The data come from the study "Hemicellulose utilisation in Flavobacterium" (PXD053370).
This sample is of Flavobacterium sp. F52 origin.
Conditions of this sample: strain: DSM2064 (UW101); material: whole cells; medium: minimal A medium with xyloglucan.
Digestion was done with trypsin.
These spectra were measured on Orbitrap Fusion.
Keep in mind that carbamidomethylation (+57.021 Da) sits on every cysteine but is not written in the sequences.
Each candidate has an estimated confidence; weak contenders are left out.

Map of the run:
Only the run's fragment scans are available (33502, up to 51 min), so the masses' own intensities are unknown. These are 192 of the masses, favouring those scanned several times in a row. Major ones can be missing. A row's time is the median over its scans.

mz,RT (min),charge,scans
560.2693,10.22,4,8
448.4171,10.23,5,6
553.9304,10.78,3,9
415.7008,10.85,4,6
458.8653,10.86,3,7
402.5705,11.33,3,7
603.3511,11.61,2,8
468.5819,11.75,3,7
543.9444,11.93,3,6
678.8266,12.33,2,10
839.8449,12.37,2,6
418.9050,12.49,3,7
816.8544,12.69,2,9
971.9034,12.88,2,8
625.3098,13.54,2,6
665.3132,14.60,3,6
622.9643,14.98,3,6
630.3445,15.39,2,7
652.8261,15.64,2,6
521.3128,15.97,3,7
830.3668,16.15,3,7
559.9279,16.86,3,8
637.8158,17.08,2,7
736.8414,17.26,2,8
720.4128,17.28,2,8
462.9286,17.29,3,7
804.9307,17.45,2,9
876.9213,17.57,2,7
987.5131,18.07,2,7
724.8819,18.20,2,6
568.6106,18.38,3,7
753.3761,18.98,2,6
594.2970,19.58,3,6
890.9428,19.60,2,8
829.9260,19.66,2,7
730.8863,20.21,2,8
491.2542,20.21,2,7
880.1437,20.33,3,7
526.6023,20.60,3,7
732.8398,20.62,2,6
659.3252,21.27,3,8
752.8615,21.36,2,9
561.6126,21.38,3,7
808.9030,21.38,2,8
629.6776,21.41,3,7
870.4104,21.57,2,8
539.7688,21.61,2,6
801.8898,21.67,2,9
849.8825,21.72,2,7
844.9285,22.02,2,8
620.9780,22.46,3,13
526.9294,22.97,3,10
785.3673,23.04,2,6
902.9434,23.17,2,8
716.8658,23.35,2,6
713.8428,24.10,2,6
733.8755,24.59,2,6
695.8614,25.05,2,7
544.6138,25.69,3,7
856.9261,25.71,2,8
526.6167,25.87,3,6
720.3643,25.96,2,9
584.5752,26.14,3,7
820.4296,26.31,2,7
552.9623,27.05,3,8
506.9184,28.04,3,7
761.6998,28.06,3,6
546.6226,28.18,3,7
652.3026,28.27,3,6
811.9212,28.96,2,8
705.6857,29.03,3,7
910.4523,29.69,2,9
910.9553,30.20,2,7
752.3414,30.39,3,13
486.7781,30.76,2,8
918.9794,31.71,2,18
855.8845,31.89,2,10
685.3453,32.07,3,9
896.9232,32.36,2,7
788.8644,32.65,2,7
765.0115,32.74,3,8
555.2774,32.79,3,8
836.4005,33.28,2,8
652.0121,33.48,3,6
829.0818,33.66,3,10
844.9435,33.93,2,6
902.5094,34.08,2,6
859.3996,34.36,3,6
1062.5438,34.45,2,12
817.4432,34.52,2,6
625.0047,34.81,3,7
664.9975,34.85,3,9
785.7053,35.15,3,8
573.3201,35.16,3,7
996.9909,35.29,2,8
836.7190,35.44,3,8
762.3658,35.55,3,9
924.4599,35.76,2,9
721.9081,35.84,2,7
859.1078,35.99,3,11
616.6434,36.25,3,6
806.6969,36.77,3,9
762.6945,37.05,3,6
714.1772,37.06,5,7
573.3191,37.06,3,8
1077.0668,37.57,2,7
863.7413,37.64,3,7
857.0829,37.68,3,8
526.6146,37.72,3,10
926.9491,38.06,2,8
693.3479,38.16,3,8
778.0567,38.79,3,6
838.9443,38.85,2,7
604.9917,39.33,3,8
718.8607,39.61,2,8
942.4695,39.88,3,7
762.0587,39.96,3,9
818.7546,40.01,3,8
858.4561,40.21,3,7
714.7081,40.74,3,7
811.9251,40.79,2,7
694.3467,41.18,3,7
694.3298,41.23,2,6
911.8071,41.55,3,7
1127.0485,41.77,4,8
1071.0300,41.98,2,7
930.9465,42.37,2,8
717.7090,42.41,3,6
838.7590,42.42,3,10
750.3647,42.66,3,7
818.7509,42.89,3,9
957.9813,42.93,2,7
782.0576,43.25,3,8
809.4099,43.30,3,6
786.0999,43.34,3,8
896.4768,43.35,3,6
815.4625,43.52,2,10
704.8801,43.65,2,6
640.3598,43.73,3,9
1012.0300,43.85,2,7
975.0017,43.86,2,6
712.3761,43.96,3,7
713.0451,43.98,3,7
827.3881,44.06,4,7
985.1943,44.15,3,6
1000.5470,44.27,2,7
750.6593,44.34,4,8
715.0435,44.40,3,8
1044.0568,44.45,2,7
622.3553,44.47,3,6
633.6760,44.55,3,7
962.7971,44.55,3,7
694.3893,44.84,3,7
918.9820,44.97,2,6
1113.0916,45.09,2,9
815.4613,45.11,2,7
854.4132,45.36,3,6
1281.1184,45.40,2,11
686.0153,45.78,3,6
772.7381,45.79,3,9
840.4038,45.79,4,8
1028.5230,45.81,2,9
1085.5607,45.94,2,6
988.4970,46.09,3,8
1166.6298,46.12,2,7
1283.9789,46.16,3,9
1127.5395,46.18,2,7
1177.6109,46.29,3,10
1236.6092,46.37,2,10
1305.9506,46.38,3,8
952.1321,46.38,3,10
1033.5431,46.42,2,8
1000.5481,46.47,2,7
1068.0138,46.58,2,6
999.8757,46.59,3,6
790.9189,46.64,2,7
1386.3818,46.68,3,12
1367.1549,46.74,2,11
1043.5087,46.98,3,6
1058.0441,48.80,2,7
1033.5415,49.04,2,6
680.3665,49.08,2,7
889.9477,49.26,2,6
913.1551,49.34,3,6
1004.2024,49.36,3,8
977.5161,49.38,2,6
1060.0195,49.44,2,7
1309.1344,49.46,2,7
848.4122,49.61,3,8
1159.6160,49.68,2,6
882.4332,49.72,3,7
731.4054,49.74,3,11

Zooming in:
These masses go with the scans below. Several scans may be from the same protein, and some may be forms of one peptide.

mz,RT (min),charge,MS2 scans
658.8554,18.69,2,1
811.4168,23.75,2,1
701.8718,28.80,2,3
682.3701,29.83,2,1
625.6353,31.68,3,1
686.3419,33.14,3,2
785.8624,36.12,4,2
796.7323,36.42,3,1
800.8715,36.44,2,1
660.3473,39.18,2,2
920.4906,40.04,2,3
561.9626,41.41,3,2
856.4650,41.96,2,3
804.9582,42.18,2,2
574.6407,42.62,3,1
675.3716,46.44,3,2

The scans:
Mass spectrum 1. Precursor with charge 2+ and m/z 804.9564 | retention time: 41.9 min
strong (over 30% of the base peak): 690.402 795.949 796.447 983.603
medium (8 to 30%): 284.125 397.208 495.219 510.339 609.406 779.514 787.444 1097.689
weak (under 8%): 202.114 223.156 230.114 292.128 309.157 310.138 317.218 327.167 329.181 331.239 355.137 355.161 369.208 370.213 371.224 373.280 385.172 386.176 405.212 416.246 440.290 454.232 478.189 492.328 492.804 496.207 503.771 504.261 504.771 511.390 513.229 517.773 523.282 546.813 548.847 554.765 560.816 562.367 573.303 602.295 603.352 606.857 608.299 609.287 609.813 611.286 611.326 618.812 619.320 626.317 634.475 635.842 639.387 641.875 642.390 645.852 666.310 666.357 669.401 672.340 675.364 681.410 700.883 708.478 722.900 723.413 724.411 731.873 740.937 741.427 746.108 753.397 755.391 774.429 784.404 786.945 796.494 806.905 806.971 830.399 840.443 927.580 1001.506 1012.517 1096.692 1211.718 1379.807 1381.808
Assignment: QTPADIGFAVVHILK (secure)
Annotation: 230.114 b2, 284.125 int PAD, 309.157 b3-H2O, 310.138 b3-NH3, 327.167 b3, 373.280 y3, 385.172 int TPAD, 397.208 int PADI, 454.232 int PADIG, 492.328 y4-H2O, 495.219 b5-H2O, 496.207 b5-NH3, 510.339 y4, 513.229 b5, 548.847 y10^2, 608.299 b6-H2O, 609.287 b6-NH3, 609.406 y5, 609.813 b12-H2O^2, 618.812 b12^2, 626.317 b6, 641.875 y12^2, 666.310 b7-NH3, 666.357 b13-H2O^2, 675.364 b13^2, 681.410 y13-H2O^2, 690.402 y13^2, 708.478 y6, 722.900 b14-H2O^2, 740.937 y14^2, 779.514 y7, 795.949 precursor-H2O^2, 796.447 precursor-NH3^2, 830.399 b8, 983.603 y9, 1096.692 y10, 1211.718 y11, 1379.807 y13

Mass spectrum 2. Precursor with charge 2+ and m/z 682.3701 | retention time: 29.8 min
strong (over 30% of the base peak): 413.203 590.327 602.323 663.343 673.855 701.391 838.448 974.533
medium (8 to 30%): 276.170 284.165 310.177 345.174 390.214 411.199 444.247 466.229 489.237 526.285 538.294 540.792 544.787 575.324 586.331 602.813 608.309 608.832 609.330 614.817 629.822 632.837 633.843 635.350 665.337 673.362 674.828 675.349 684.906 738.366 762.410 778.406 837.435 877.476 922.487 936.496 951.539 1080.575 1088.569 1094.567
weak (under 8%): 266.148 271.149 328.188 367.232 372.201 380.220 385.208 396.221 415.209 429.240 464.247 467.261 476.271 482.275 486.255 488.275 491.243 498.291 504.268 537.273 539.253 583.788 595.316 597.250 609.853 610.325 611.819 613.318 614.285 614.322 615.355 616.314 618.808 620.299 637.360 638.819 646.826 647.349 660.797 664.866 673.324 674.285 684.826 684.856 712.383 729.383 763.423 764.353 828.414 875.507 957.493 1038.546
Assignment: FKNPVGLAAGFDK (secure)
Protein: Dihydroorotate dehydrogenase (quinone) (pyrD, A0AAC9CXP4, Flavobacterium anhuiense)
Annotation: 276.170 b2, 367.232 int PVGL, 372.201 b3-H2O, 390.214 b3, 466.229 y4, 537.273 y5, 544.787 y11^2, 586.331 b5, 608.309 y6, 608.832 y12^2, 609.330 b12^2, 673.362 precursor-H2O^2, 673.855 precursor-NH3^2, 778.406 y8, 877.476 y9, 957.493 y10-NH3, 974.533 y10, 1088.569 y11

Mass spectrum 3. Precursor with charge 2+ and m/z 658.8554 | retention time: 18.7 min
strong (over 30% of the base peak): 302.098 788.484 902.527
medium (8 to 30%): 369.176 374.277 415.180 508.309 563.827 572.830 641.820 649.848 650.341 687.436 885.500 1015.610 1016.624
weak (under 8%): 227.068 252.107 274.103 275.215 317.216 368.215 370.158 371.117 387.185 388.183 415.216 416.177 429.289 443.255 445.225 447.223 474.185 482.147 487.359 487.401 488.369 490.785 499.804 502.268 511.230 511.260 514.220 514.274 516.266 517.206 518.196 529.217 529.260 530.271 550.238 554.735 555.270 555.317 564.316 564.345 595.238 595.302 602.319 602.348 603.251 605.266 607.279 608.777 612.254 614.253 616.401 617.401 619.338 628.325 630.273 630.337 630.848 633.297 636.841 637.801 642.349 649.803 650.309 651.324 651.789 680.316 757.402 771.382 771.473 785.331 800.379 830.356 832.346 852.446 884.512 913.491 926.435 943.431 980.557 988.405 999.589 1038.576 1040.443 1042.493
Assignment: GDEINTAEIVKK (secure)
Protein: D-alanine--D-alanine ligase (ddl, A0A444VTY9, Flavobacterium anhuiense)
Annotation: 274.103 a3, 302.098 b3, 374.277 y3, 387.185 a4, 415.180 b4, 415.216 int TAEI, 416.177 int NTAE, 443.255 y8-NH3^2, 487.359 y4, 508.309 y9^2, 529.217 b5, 563.827 y10-H2O^2, 564.316 y10-NH3^2, 572.830 y10^2, 612.254 b6-H2O, 616.401 y5, 630.273 b6, 630.337 y11^2, 649.848 precursor-H2O^2, 650.341 precursor-NH3^2, 687.436 y6, 788.484 y7, 830.356 b8, 884.512 y8-H2O, 885.500 y8-NH3, 902.527 y8, 943.431 b9, 1015.610 y9, 1042.493 b10

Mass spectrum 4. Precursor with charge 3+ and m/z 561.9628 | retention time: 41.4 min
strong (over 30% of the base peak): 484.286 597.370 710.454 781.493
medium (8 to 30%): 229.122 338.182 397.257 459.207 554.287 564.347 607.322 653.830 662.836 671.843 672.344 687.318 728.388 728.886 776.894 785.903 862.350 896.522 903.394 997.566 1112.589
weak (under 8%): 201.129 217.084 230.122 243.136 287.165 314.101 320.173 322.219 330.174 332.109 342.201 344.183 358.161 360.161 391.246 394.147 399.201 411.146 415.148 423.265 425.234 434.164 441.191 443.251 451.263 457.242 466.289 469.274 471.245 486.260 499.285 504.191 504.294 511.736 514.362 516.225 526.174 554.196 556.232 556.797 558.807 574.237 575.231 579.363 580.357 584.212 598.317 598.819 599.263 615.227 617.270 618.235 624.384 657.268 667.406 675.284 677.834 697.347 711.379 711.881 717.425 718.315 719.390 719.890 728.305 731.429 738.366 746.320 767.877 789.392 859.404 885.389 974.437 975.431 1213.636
Assignment: IDLETDTDAILSHLK (secure)
Protein: Thiazole synthase (thiG, A0ABY0L5B8, Flavobacterium anhuiense)
Annotation: 229.122 b2, 243.136 int LE, 320.173 int LSH-H2O, 332.109 int DTD, 338.182 int LSH, 342.201 b3, 344.183 int LET, 358.161 int DLE, 391.246 y7^2, 397.257 y3, 443.251 a4, 451.263 int ILSH, 459.207 int DLET, 471.245 b4, 484.286 y4, 499.285 y9^2, 554.287 b5-H2O, 556.797 y10^2, 579.363 y5-H2O, 597.370 y5, 598.317 y11-H2O^2, 598.819 y11-NH3^2, 607.322 y11^2, 662.836 y12-H2O^2, 671.843 y12^2, 672.344 y12^2 M+1, 687.318 b6, 710.454 y6, 719.390 y13-H2O^2, 719.890 y13-H2O^2 M+1, 728.388 y13^2, 776.894 y14-H2O^2, 781.493 y7, 785.903 y14^2, 885.389 b8-H2O, 896.522 y8, 903.394 b8, 974.437 b9, 997.566 y9, 1112.589 y10, 1213.636 y11

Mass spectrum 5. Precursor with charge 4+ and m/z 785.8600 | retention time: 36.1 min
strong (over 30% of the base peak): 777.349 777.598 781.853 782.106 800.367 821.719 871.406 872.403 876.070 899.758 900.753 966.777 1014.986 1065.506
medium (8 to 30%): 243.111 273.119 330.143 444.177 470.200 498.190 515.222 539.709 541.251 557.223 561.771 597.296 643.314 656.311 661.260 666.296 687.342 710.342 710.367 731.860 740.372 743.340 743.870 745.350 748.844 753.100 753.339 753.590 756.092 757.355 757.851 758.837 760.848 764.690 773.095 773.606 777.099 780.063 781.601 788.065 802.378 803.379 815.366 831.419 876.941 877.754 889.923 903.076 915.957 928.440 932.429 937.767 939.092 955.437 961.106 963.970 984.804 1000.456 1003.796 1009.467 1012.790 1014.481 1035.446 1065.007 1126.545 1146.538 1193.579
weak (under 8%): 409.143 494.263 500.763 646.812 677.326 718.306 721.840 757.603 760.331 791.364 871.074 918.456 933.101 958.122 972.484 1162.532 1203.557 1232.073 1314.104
Assignment: NQSNAYGNYTTAILDRWHGEGSSNTMPR (secure)
Annotation: 243.111 b2, 273.119 int SNA, 330.143 b3, 444.177 b4, 498.190 b5-NH3, 515.222 b5, 661.260 b6-NH3, 710.342 y19^3, 748.844 y13-H2O^2, 757.355 y27^4, 757.603 y27^4 M+1, 757.851 y13^2, 764.690 b20^3, 781.601 precursor-NH3^4, 781.853 precursor-NH3^4 M+1, 782.106 precursor-NH3^4 M+2, 815.366 y14^2, 821.719 y22^3, 876.070 y23^3, 899.758 y24^3, 928.440 y16^2, 937.767 y25^3, 955.437 y17-NH3^2, 963.970 y17^2, 966.777 y26^3, 1009.467 y27^3, 1014.481 y18^2, 1014.986 y18^2 M+1, 1035.446 y10, 1065.007 y19^2, 1146.538 b20^2, 1203.557 y21^2, 1232.073 y22^2
Further peaks fit a co-eluting peptide: KPYETFGGEIAYQAGSYGFNR/3 at m/z 785.70, with 656.311 y5, 800.367 y7, 871.406 y8, 1162.532 y10, 1193.579 b11

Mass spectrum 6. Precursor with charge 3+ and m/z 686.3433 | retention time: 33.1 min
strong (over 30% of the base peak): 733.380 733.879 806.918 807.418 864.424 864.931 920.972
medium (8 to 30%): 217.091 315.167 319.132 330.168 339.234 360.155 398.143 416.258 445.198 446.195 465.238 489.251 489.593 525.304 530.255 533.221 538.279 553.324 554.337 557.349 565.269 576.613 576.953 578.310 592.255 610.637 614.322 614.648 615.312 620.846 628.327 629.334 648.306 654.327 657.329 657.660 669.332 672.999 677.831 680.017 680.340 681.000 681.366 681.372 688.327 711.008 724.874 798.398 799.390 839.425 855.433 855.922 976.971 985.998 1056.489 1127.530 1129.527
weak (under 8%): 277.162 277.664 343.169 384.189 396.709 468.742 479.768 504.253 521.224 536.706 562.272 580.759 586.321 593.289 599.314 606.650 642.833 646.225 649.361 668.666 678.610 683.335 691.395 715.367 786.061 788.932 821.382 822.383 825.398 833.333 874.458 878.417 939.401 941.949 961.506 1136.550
Assignment: SELDFPLKADMEQHIQR (secure)
Annotation: 277.162 y4^2, 315.167 int KAD, 330.168 b3, 360.155 int DFP, 396.709 y6-H2O^2, 416.258 y3, 445.198 b4, 525.304 int PLKAD, 553.324 y4, 592.255 b5, 628.327 y10^2, 657.329 y16^3, 657.660 y16^3 M+1, 680.340 precursor-H2O^3, 681.372 y5, 724.874 y12-NH3^2, 733.380 y12^2, 733.879 y12^2 M+1, 798.398 y13-NH3^2, 806.918 y13^2, 807.418 y13^2 M+1, 821.382 b14^2, 855.433 y14-H2O^2, 855.922 y14-NH3^2, 864.424 y14^2, 864.931 y14^2 M+1, 920.972 y15^2, 941.949 b16^2, 976.971 y16-NH3^2, 1056.489 y8, 1127.530 y9

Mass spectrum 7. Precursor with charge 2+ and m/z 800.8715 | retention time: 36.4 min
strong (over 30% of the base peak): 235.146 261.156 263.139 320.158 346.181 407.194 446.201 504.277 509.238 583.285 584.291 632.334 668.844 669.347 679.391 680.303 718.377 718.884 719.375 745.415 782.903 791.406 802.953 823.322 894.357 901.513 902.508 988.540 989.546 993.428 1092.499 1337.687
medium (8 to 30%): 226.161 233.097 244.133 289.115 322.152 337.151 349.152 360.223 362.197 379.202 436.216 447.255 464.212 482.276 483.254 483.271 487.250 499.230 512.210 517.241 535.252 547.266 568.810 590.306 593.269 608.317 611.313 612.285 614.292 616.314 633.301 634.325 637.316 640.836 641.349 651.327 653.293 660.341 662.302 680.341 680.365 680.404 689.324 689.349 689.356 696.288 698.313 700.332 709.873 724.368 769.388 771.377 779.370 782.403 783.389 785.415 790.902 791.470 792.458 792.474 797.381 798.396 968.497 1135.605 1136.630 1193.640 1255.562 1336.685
Assignment: TMLYVVASDEMEGR (probable)
Annotation: 233.097 b2, 346.181 b3, 509.238 b4, 590.306 b5-H2O, 608.317 b5, 689.356 b6-H2O, 823.322 y7, 894.357 y8, 993.428 y9, 1092.499 y10, 1255.562 y11
Further peaks fit a co-eluting peptide: YVGSGFSVGLQGSVNK/2 at m/z 799.91, with 261.156 y2, 263.139 b2, 320.158 b3, 360.223 y3, 407.194 b4, 447.255 y4, 464.212 b5, 504.277 y5, 632.334 y6, 698.313 b7, 745.415 y7, 797.381 b8, 901.513 y9, 988.540 y10, 1135.605 y11, 1336.685 y14

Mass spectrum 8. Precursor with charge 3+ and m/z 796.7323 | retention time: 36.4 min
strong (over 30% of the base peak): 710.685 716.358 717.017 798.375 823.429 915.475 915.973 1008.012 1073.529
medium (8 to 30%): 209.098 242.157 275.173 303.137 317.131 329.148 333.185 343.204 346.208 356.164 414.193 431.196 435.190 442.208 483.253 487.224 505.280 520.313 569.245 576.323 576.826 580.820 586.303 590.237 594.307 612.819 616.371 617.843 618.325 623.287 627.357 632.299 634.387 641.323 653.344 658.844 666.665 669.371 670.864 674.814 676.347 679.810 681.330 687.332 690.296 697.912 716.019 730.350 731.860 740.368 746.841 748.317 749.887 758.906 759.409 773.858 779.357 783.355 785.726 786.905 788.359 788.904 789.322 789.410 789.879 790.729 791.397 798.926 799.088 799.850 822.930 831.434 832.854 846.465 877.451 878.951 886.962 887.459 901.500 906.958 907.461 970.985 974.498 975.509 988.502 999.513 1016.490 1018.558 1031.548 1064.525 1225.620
Assignment: EIMGQGQQTYTHLELLAEAQK (secure)
Annotation: 275.173 y2, 329.148 int EAQ, 346.208 y3, 356.164 b3-H2O, 431.196 b4, 576.323 y10^2, 576.826 y10^2 M+1, 617.843 y11-H2O^2, 618.325 y11-NH3^2, 716.019 y19^3, 749.887 y13-H2O^2, 758.906 y13^2, 759.409 y13^2 M+1, 790.729 precursor-H2O^3, 822.930 y14^2, 823.429 y14^2 M+1, 886.962 y15^2, 901.500 y8, 906.958 y16-NH3^2, 907.461 y16-NH3^2 M+1, 915.475 y16^2, 915.973 y16^2 M+1, 970.985 y17-NH3^2, 999.513 y18-NH3^2, 1008.012 y18^2, 1064.525 y19-H2O^2, 1073.529 y19^2

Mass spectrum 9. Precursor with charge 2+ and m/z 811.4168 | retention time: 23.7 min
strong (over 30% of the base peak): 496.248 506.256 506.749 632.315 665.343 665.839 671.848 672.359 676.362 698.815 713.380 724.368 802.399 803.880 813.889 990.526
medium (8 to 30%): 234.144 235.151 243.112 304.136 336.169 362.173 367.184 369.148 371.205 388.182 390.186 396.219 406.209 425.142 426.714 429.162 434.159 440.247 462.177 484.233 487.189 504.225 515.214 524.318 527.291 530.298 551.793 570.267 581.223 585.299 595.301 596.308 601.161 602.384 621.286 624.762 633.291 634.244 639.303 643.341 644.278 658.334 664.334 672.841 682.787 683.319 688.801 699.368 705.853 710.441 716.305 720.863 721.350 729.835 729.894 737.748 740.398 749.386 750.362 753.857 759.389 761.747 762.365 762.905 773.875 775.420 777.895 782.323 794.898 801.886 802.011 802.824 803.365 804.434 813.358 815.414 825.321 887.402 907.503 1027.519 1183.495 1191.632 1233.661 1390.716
Assignment: FNQNKPNALVFDSK (probable)
Annotation: 234.144 y2, 487.189 b4-NH3, 496.248 y4, 504.225 b4, 595.301 y5, 632.315 b5, 671.848 y12-H2O^2, 672.359 y12-NH3^2, 990.526 y9, 1027.519 b9

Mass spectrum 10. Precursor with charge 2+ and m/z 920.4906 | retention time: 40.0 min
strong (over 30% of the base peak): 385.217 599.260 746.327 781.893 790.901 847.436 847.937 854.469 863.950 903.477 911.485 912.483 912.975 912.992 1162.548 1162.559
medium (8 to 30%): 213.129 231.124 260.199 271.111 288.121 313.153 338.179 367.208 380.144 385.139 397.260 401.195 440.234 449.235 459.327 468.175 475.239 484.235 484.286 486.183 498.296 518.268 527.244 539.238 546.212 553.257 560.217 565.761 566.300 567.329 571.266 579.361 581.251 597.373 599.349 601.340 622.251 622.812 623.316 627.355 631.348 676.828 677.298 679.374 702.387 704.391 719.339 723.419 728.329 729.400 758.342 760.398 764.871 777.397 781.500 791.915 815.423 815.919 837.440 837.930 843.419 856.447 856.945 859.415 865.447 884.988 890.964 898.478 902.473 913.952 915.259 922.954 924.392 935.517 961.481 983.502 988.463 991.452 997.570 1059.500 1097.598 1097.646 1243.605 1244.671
Against scan 4, this peptide measures about 156.10 Da heavier. Recurring here: scan 4's y3, y4, y5, y7 and y9. Moved by the same mass: that scan's b2 to 385.217 (b3 here), b3 to 498.296 (b4 here), b4 to 627.355 (b5 here), b6 to 843.419 (b7 here), b8 to 1059.500 (b9 here).
Assignment: RIDLETDTDAILSHLK (secure)
Protein: Thiazole synthase (thiG, A0ABY0L5B8, Flavobacterium anhuiense)
Annotation: 260.199 y2, 288.121 int TDA, 367.208 b3-H2O, 385.217 b3, 397.260 y3, 484.286 y4, 498.296 b4, 565.761 b10^2, 579.361 y5-H2O, 597.373 y5, 599.349 a5, 627.355 b5, 777.397 y14-NH3^2, 781.500 y7, 781.893 b14-H2O^2, 790.901 b14^2, 815.423 a7, 843.419 b7, 847.436 b15^2, 847.937 b15^2 M+1, 911.485 precursor-H2O^2, 997.570 y9, 1059.500 b9, 1243.605 b11
Further peaks fit a co-eluting peptide: LADTYLMEAEALGGTGAR/2 at m/z 919.95, with 518.268 y6, 702.387 y8, 902.473 y10, 1162.559 y12

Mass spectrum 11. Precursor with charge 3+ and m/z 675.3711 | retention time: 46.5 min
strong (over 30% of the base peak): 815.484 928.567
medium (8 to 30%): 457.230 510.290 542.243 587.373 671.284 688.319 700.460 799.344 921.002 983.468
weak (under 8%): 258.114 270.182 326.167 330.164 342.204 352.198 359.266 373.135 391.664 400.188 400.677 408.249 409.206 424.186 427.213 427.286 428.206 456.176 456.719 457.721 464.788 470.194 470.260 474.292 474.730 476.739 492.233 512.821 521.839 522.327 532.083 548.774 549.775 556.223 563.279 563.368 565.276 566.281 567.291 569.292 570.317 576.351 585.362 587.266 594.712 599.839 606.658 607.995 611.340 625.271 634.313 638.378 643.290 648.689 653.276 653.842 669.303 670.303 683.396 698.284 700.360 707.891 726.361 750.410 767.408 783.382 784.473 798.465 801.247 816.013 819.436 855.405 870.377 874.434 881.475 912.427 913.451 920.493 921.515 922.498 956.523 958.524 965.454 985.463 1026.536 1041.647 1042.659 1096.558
Assignment: IAPDLTDEQLLDIIDIVK (probable)
Protein: Dihydroorotate dehydrogenase (quinone) (pyrD, A0AAC9CXP4, Flavobacterium anhuiense)
Annotation: 330.164 int DLT, 342.204 int LLD, 359.266 y3, 373.135 int DEQ, 408.249 y7^2, 457.230 int DIID, 464.788 y8^2, 470.260 int QLLD, 474.292 y4, 510.290 b5, 512.821 y9-NH3^2, 542.243 int PDLTD, 576.351 y10-H2O^2, 585.362 y10^2, 587.373 y5, 611.340 b6, 671.284 int PDLTDE, 700.460 y6, 726.361 b7, 798.465 y7-NH3, 815.484 y7, 855.405 b8, 920.493 y16^2, 928.567 y8, 965.454 b9-H2O, 983.468 b9, 1041.647 y9, 1096.558 b10

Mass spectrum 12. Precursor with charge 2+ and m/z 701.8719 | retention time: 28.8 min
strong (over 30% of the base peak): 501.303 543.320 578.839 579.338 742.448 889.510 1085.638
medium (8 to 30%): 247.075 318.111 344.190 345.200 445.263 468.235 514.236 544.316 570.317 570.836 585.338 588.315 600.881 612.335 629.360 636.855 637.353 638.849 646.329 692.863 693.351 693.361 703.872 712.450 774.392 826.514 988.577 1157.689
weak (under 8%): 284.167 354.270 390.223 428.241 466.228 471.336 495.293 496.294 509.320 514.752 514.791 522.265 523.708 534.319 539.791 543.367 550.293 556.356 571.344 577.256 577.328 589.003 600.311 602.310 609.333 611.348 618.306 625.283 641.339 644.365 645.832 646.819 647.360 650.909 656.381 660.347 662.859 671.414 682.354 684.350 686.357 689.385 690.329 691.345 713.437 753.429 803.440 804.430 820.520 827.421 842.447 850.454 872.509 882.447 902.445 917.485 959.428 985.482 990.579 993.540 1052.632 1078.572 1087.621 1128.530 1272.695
Assignment: MDAPVFLQPEKK (secure)
Annotation: 247.075 b2, 318.111 b3, 445.263 y7^2, 501.303 y4, 514.236 b5, 534.319 y9-H2O^2, 543.320 y9^2, 570.317 y10-NH3^2, 578.839 y10^2, 585.338 int PVFLQ, 611.348 y5-H2O, 612.335 y5-NH3, 629.360 y5, 692.863 precursor-H2O^2, 693.361 precursor-NH3^2, 742.448 y6, 774.392 b7, 889.510 y7, 902.445 b8, 988.577 y8, 1085.638 y9, 1128.530 b10

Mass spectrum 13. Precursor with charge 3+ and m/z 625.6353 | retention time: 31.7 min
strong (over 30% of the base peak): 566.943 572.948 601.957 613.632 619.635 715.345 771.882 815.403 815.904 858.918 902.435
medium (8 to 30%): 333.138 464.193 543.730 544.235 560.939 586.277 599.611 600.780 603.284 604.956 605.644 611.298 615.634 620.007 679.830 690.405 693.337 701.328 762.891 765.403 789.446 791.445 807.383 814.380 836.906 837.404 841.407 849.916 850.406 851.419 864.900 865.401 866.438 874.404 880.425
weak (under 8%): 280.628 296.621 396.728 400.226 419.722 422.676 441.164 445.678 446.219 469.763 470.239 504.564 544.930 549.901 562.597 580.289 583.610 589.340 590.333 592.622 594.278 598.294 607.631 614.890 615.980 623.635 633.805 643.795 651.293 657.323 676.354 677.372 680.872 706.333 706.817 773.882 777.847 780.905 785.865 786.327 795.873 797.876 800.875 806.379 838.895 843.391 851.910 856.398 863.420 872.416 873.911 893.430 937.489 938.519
Assignment: unidentified

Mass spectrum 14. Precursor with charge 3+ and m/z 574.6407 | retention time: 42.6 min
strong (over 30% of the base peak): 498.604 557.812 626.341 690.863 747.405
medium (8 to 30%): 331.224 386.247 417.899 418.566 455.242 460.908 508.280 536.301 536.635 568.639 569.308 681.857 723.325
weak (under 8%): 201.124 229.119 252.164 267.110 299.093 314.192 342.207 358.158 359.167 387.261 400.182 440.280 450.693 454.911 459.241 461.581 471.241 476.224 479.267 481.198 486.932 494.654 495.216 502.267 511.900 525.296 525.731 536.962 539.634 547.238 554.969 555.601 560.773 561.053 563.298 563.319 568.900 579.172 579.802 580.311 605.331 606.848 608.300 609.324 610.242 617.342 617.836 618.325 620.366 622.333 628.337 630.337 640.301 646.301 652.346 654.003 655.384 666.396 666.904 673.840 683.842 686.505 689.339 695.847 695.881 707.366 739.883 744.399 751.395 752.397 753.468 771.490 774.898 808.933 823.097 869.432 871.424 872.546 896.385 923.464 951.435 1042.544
Assignment: DLLEHVEDVILDRR (secure)
Annotation: 201.124 a2, 229.119 b2, 267.110 int EH, 314.192 y2-NH3, 331.224 y2, 342.207 b3, 386.247 y6^2, 460.908 y11^3, 471.241 b4, 476.224 b8^2, 495.216 int EHVE, 498.604 y12^3, 508.280 y8^2, 536.301 y13^3, 536.635 y13^3 M+1, 557.812 y9^2, 568.639 precursor-H2O^3, 580.311 a5, 608.300 b5, 617.342 y10-H2O^2, 617.836 y10-NH3^2, 626.341 y10^2, 655.384 y5-NH3, 681.857 y11-H2O^2, 690.863 y11^2, 707.366 b6, 747.405 y12^2, 753.468 y6-H2O, 771.490 y6, 951.435 b8

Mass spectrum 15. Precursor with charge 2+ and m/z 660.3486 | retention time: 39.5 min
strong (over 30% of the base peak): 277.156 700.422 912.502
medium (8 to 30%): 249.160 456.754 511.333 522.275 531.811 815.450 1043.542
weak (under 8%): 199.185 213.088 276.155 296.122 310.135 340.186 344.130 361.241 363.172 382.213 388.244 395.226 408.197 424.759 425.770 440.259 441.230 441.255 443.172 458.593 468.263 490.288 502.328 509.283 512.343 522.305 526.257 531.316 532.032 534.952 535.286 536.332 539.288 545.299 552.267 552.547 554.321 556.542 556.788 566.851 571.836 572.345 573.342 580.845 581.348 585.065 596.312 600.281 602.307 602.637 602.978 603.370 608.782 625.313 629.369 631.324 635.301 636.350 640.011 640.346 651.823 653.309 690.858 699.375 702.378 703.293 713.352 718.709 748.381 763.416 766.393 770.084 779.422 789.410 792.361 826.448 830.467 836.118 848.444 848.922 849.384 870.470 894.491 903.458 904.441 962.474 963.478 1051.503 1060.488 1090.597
Assignment: YLMPDPIETLK (secure)
Protein: Thiazole synthase (thiG, A0ABY0L5B8, Flavobacterium anhuiense)
Annotation: 213.088 int PD, 249.160 a2, 277.156 b2, 340.186 int PIE, 361.241 y3, 408.197 b3, 456.754 y8^2, 490.288 y4, 522.275 y9^2, 552.267 int PDPIE, 554.321 int PIETL, 603.370 y5, 653.309 int PDPIET, 700.422 y6, 815.450 y7, 894.491 y8-H2O, 912.502 y8, 1043.542 y9

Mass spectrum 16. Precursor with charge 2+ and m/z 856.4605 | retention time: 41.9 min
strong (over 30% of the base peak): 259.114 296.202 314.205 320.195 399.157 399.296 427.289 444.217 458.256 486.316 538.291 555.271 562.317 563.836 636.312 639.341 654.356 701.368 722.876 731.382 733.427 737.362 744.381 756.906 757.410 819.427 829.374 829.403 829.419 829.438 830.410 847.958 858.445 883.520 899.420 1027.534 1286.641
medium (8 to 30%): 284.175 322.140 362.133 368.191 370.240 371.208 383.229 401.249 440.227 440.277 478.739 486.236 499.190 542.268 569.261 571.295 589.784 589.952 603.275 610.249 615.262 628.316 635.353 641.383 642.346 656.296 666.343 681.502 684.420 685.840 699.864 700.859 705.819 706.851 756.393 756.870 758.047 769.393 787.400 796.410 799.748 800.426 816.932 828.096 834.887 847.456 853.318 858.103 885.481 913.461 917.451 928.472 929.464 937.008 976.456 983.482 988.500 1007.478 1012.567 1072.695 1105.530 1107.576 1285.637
Assignment: ISLISGNVVYQYLDK (secure)
Protein: D-alanine--D-alanine ligase (ddl, A0A444VTY9, Flavobacterium anhuiense)
Annotation: 314.205 b3, 399.296 a4, 427.289 b4, 571.295 y9^2, 666.343 y5, 699.864 y12^2, 829.403 y6, 847.456 precursor-H2O^2, 883.520 b9, 928.472 y7, 1027.534 y8, 1285.637 y11, 1286.641 y11 M+1

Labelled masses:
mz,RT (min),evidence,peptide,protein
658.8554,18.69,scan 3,GDEINTAEIVKK,ddl
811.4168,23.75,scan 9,FNQNKPNALVFDSK,-
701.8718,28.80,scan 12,MDAPVFLQPEKK,-
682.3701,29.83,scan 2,FKNPVGLAAGFDK,pyrD
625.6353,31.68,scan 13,unassigned,-
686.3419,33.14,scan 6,SELDFPLKADMEQHIQR,-
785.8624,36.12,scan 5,NQSNAYGNYTTAILDRWHGEGSSNTMPR,-
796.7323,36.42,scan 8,EIMGQGQQTYTHLELLAEAQK,-
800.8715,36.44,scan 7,TMLYVVASDEMEGR,-
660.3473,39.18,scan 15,YLMPDPIETLK,thiG
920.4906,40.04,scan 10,RIDLETDTDAILSHLK,thiG
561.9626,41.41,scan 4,IDLETDTDAILSHLK,thiG
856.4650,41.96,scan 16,ISLISGNVVYQYLDK,ddl
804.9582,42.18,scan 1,QTPADIGFAVVHILK,-
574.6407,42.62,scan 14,DLLEHVEDVILDRR,-
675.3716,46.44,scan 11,IAPDLTDEQLLDIIDIVK,pyrD

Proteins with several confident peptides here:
- Scans 2 and 11: 2 peptides of Dihydroorotate dehydrogenase (quinone) (pyrD, A0AAC9CXP4, Flavobacterium anhuiense). These scans cover residues 59-71 and 223-240 of its 344 residues.
- Scans 3 and 16: 2 peptides of D-alanine--D-alanine ligase (ddl, A0A444VTY9, Flavobacterium anhuiense). These scans cover residues 27-41 and 149-160 of its 333 residues.
- Scans 4, 10 and 15: 3 peptides of Thiazole synthase (thiG, A0ABY0L5B8, Flavobacterium anhuiense). These scans cover residues 48-63 and 108-118 of its 258 residues.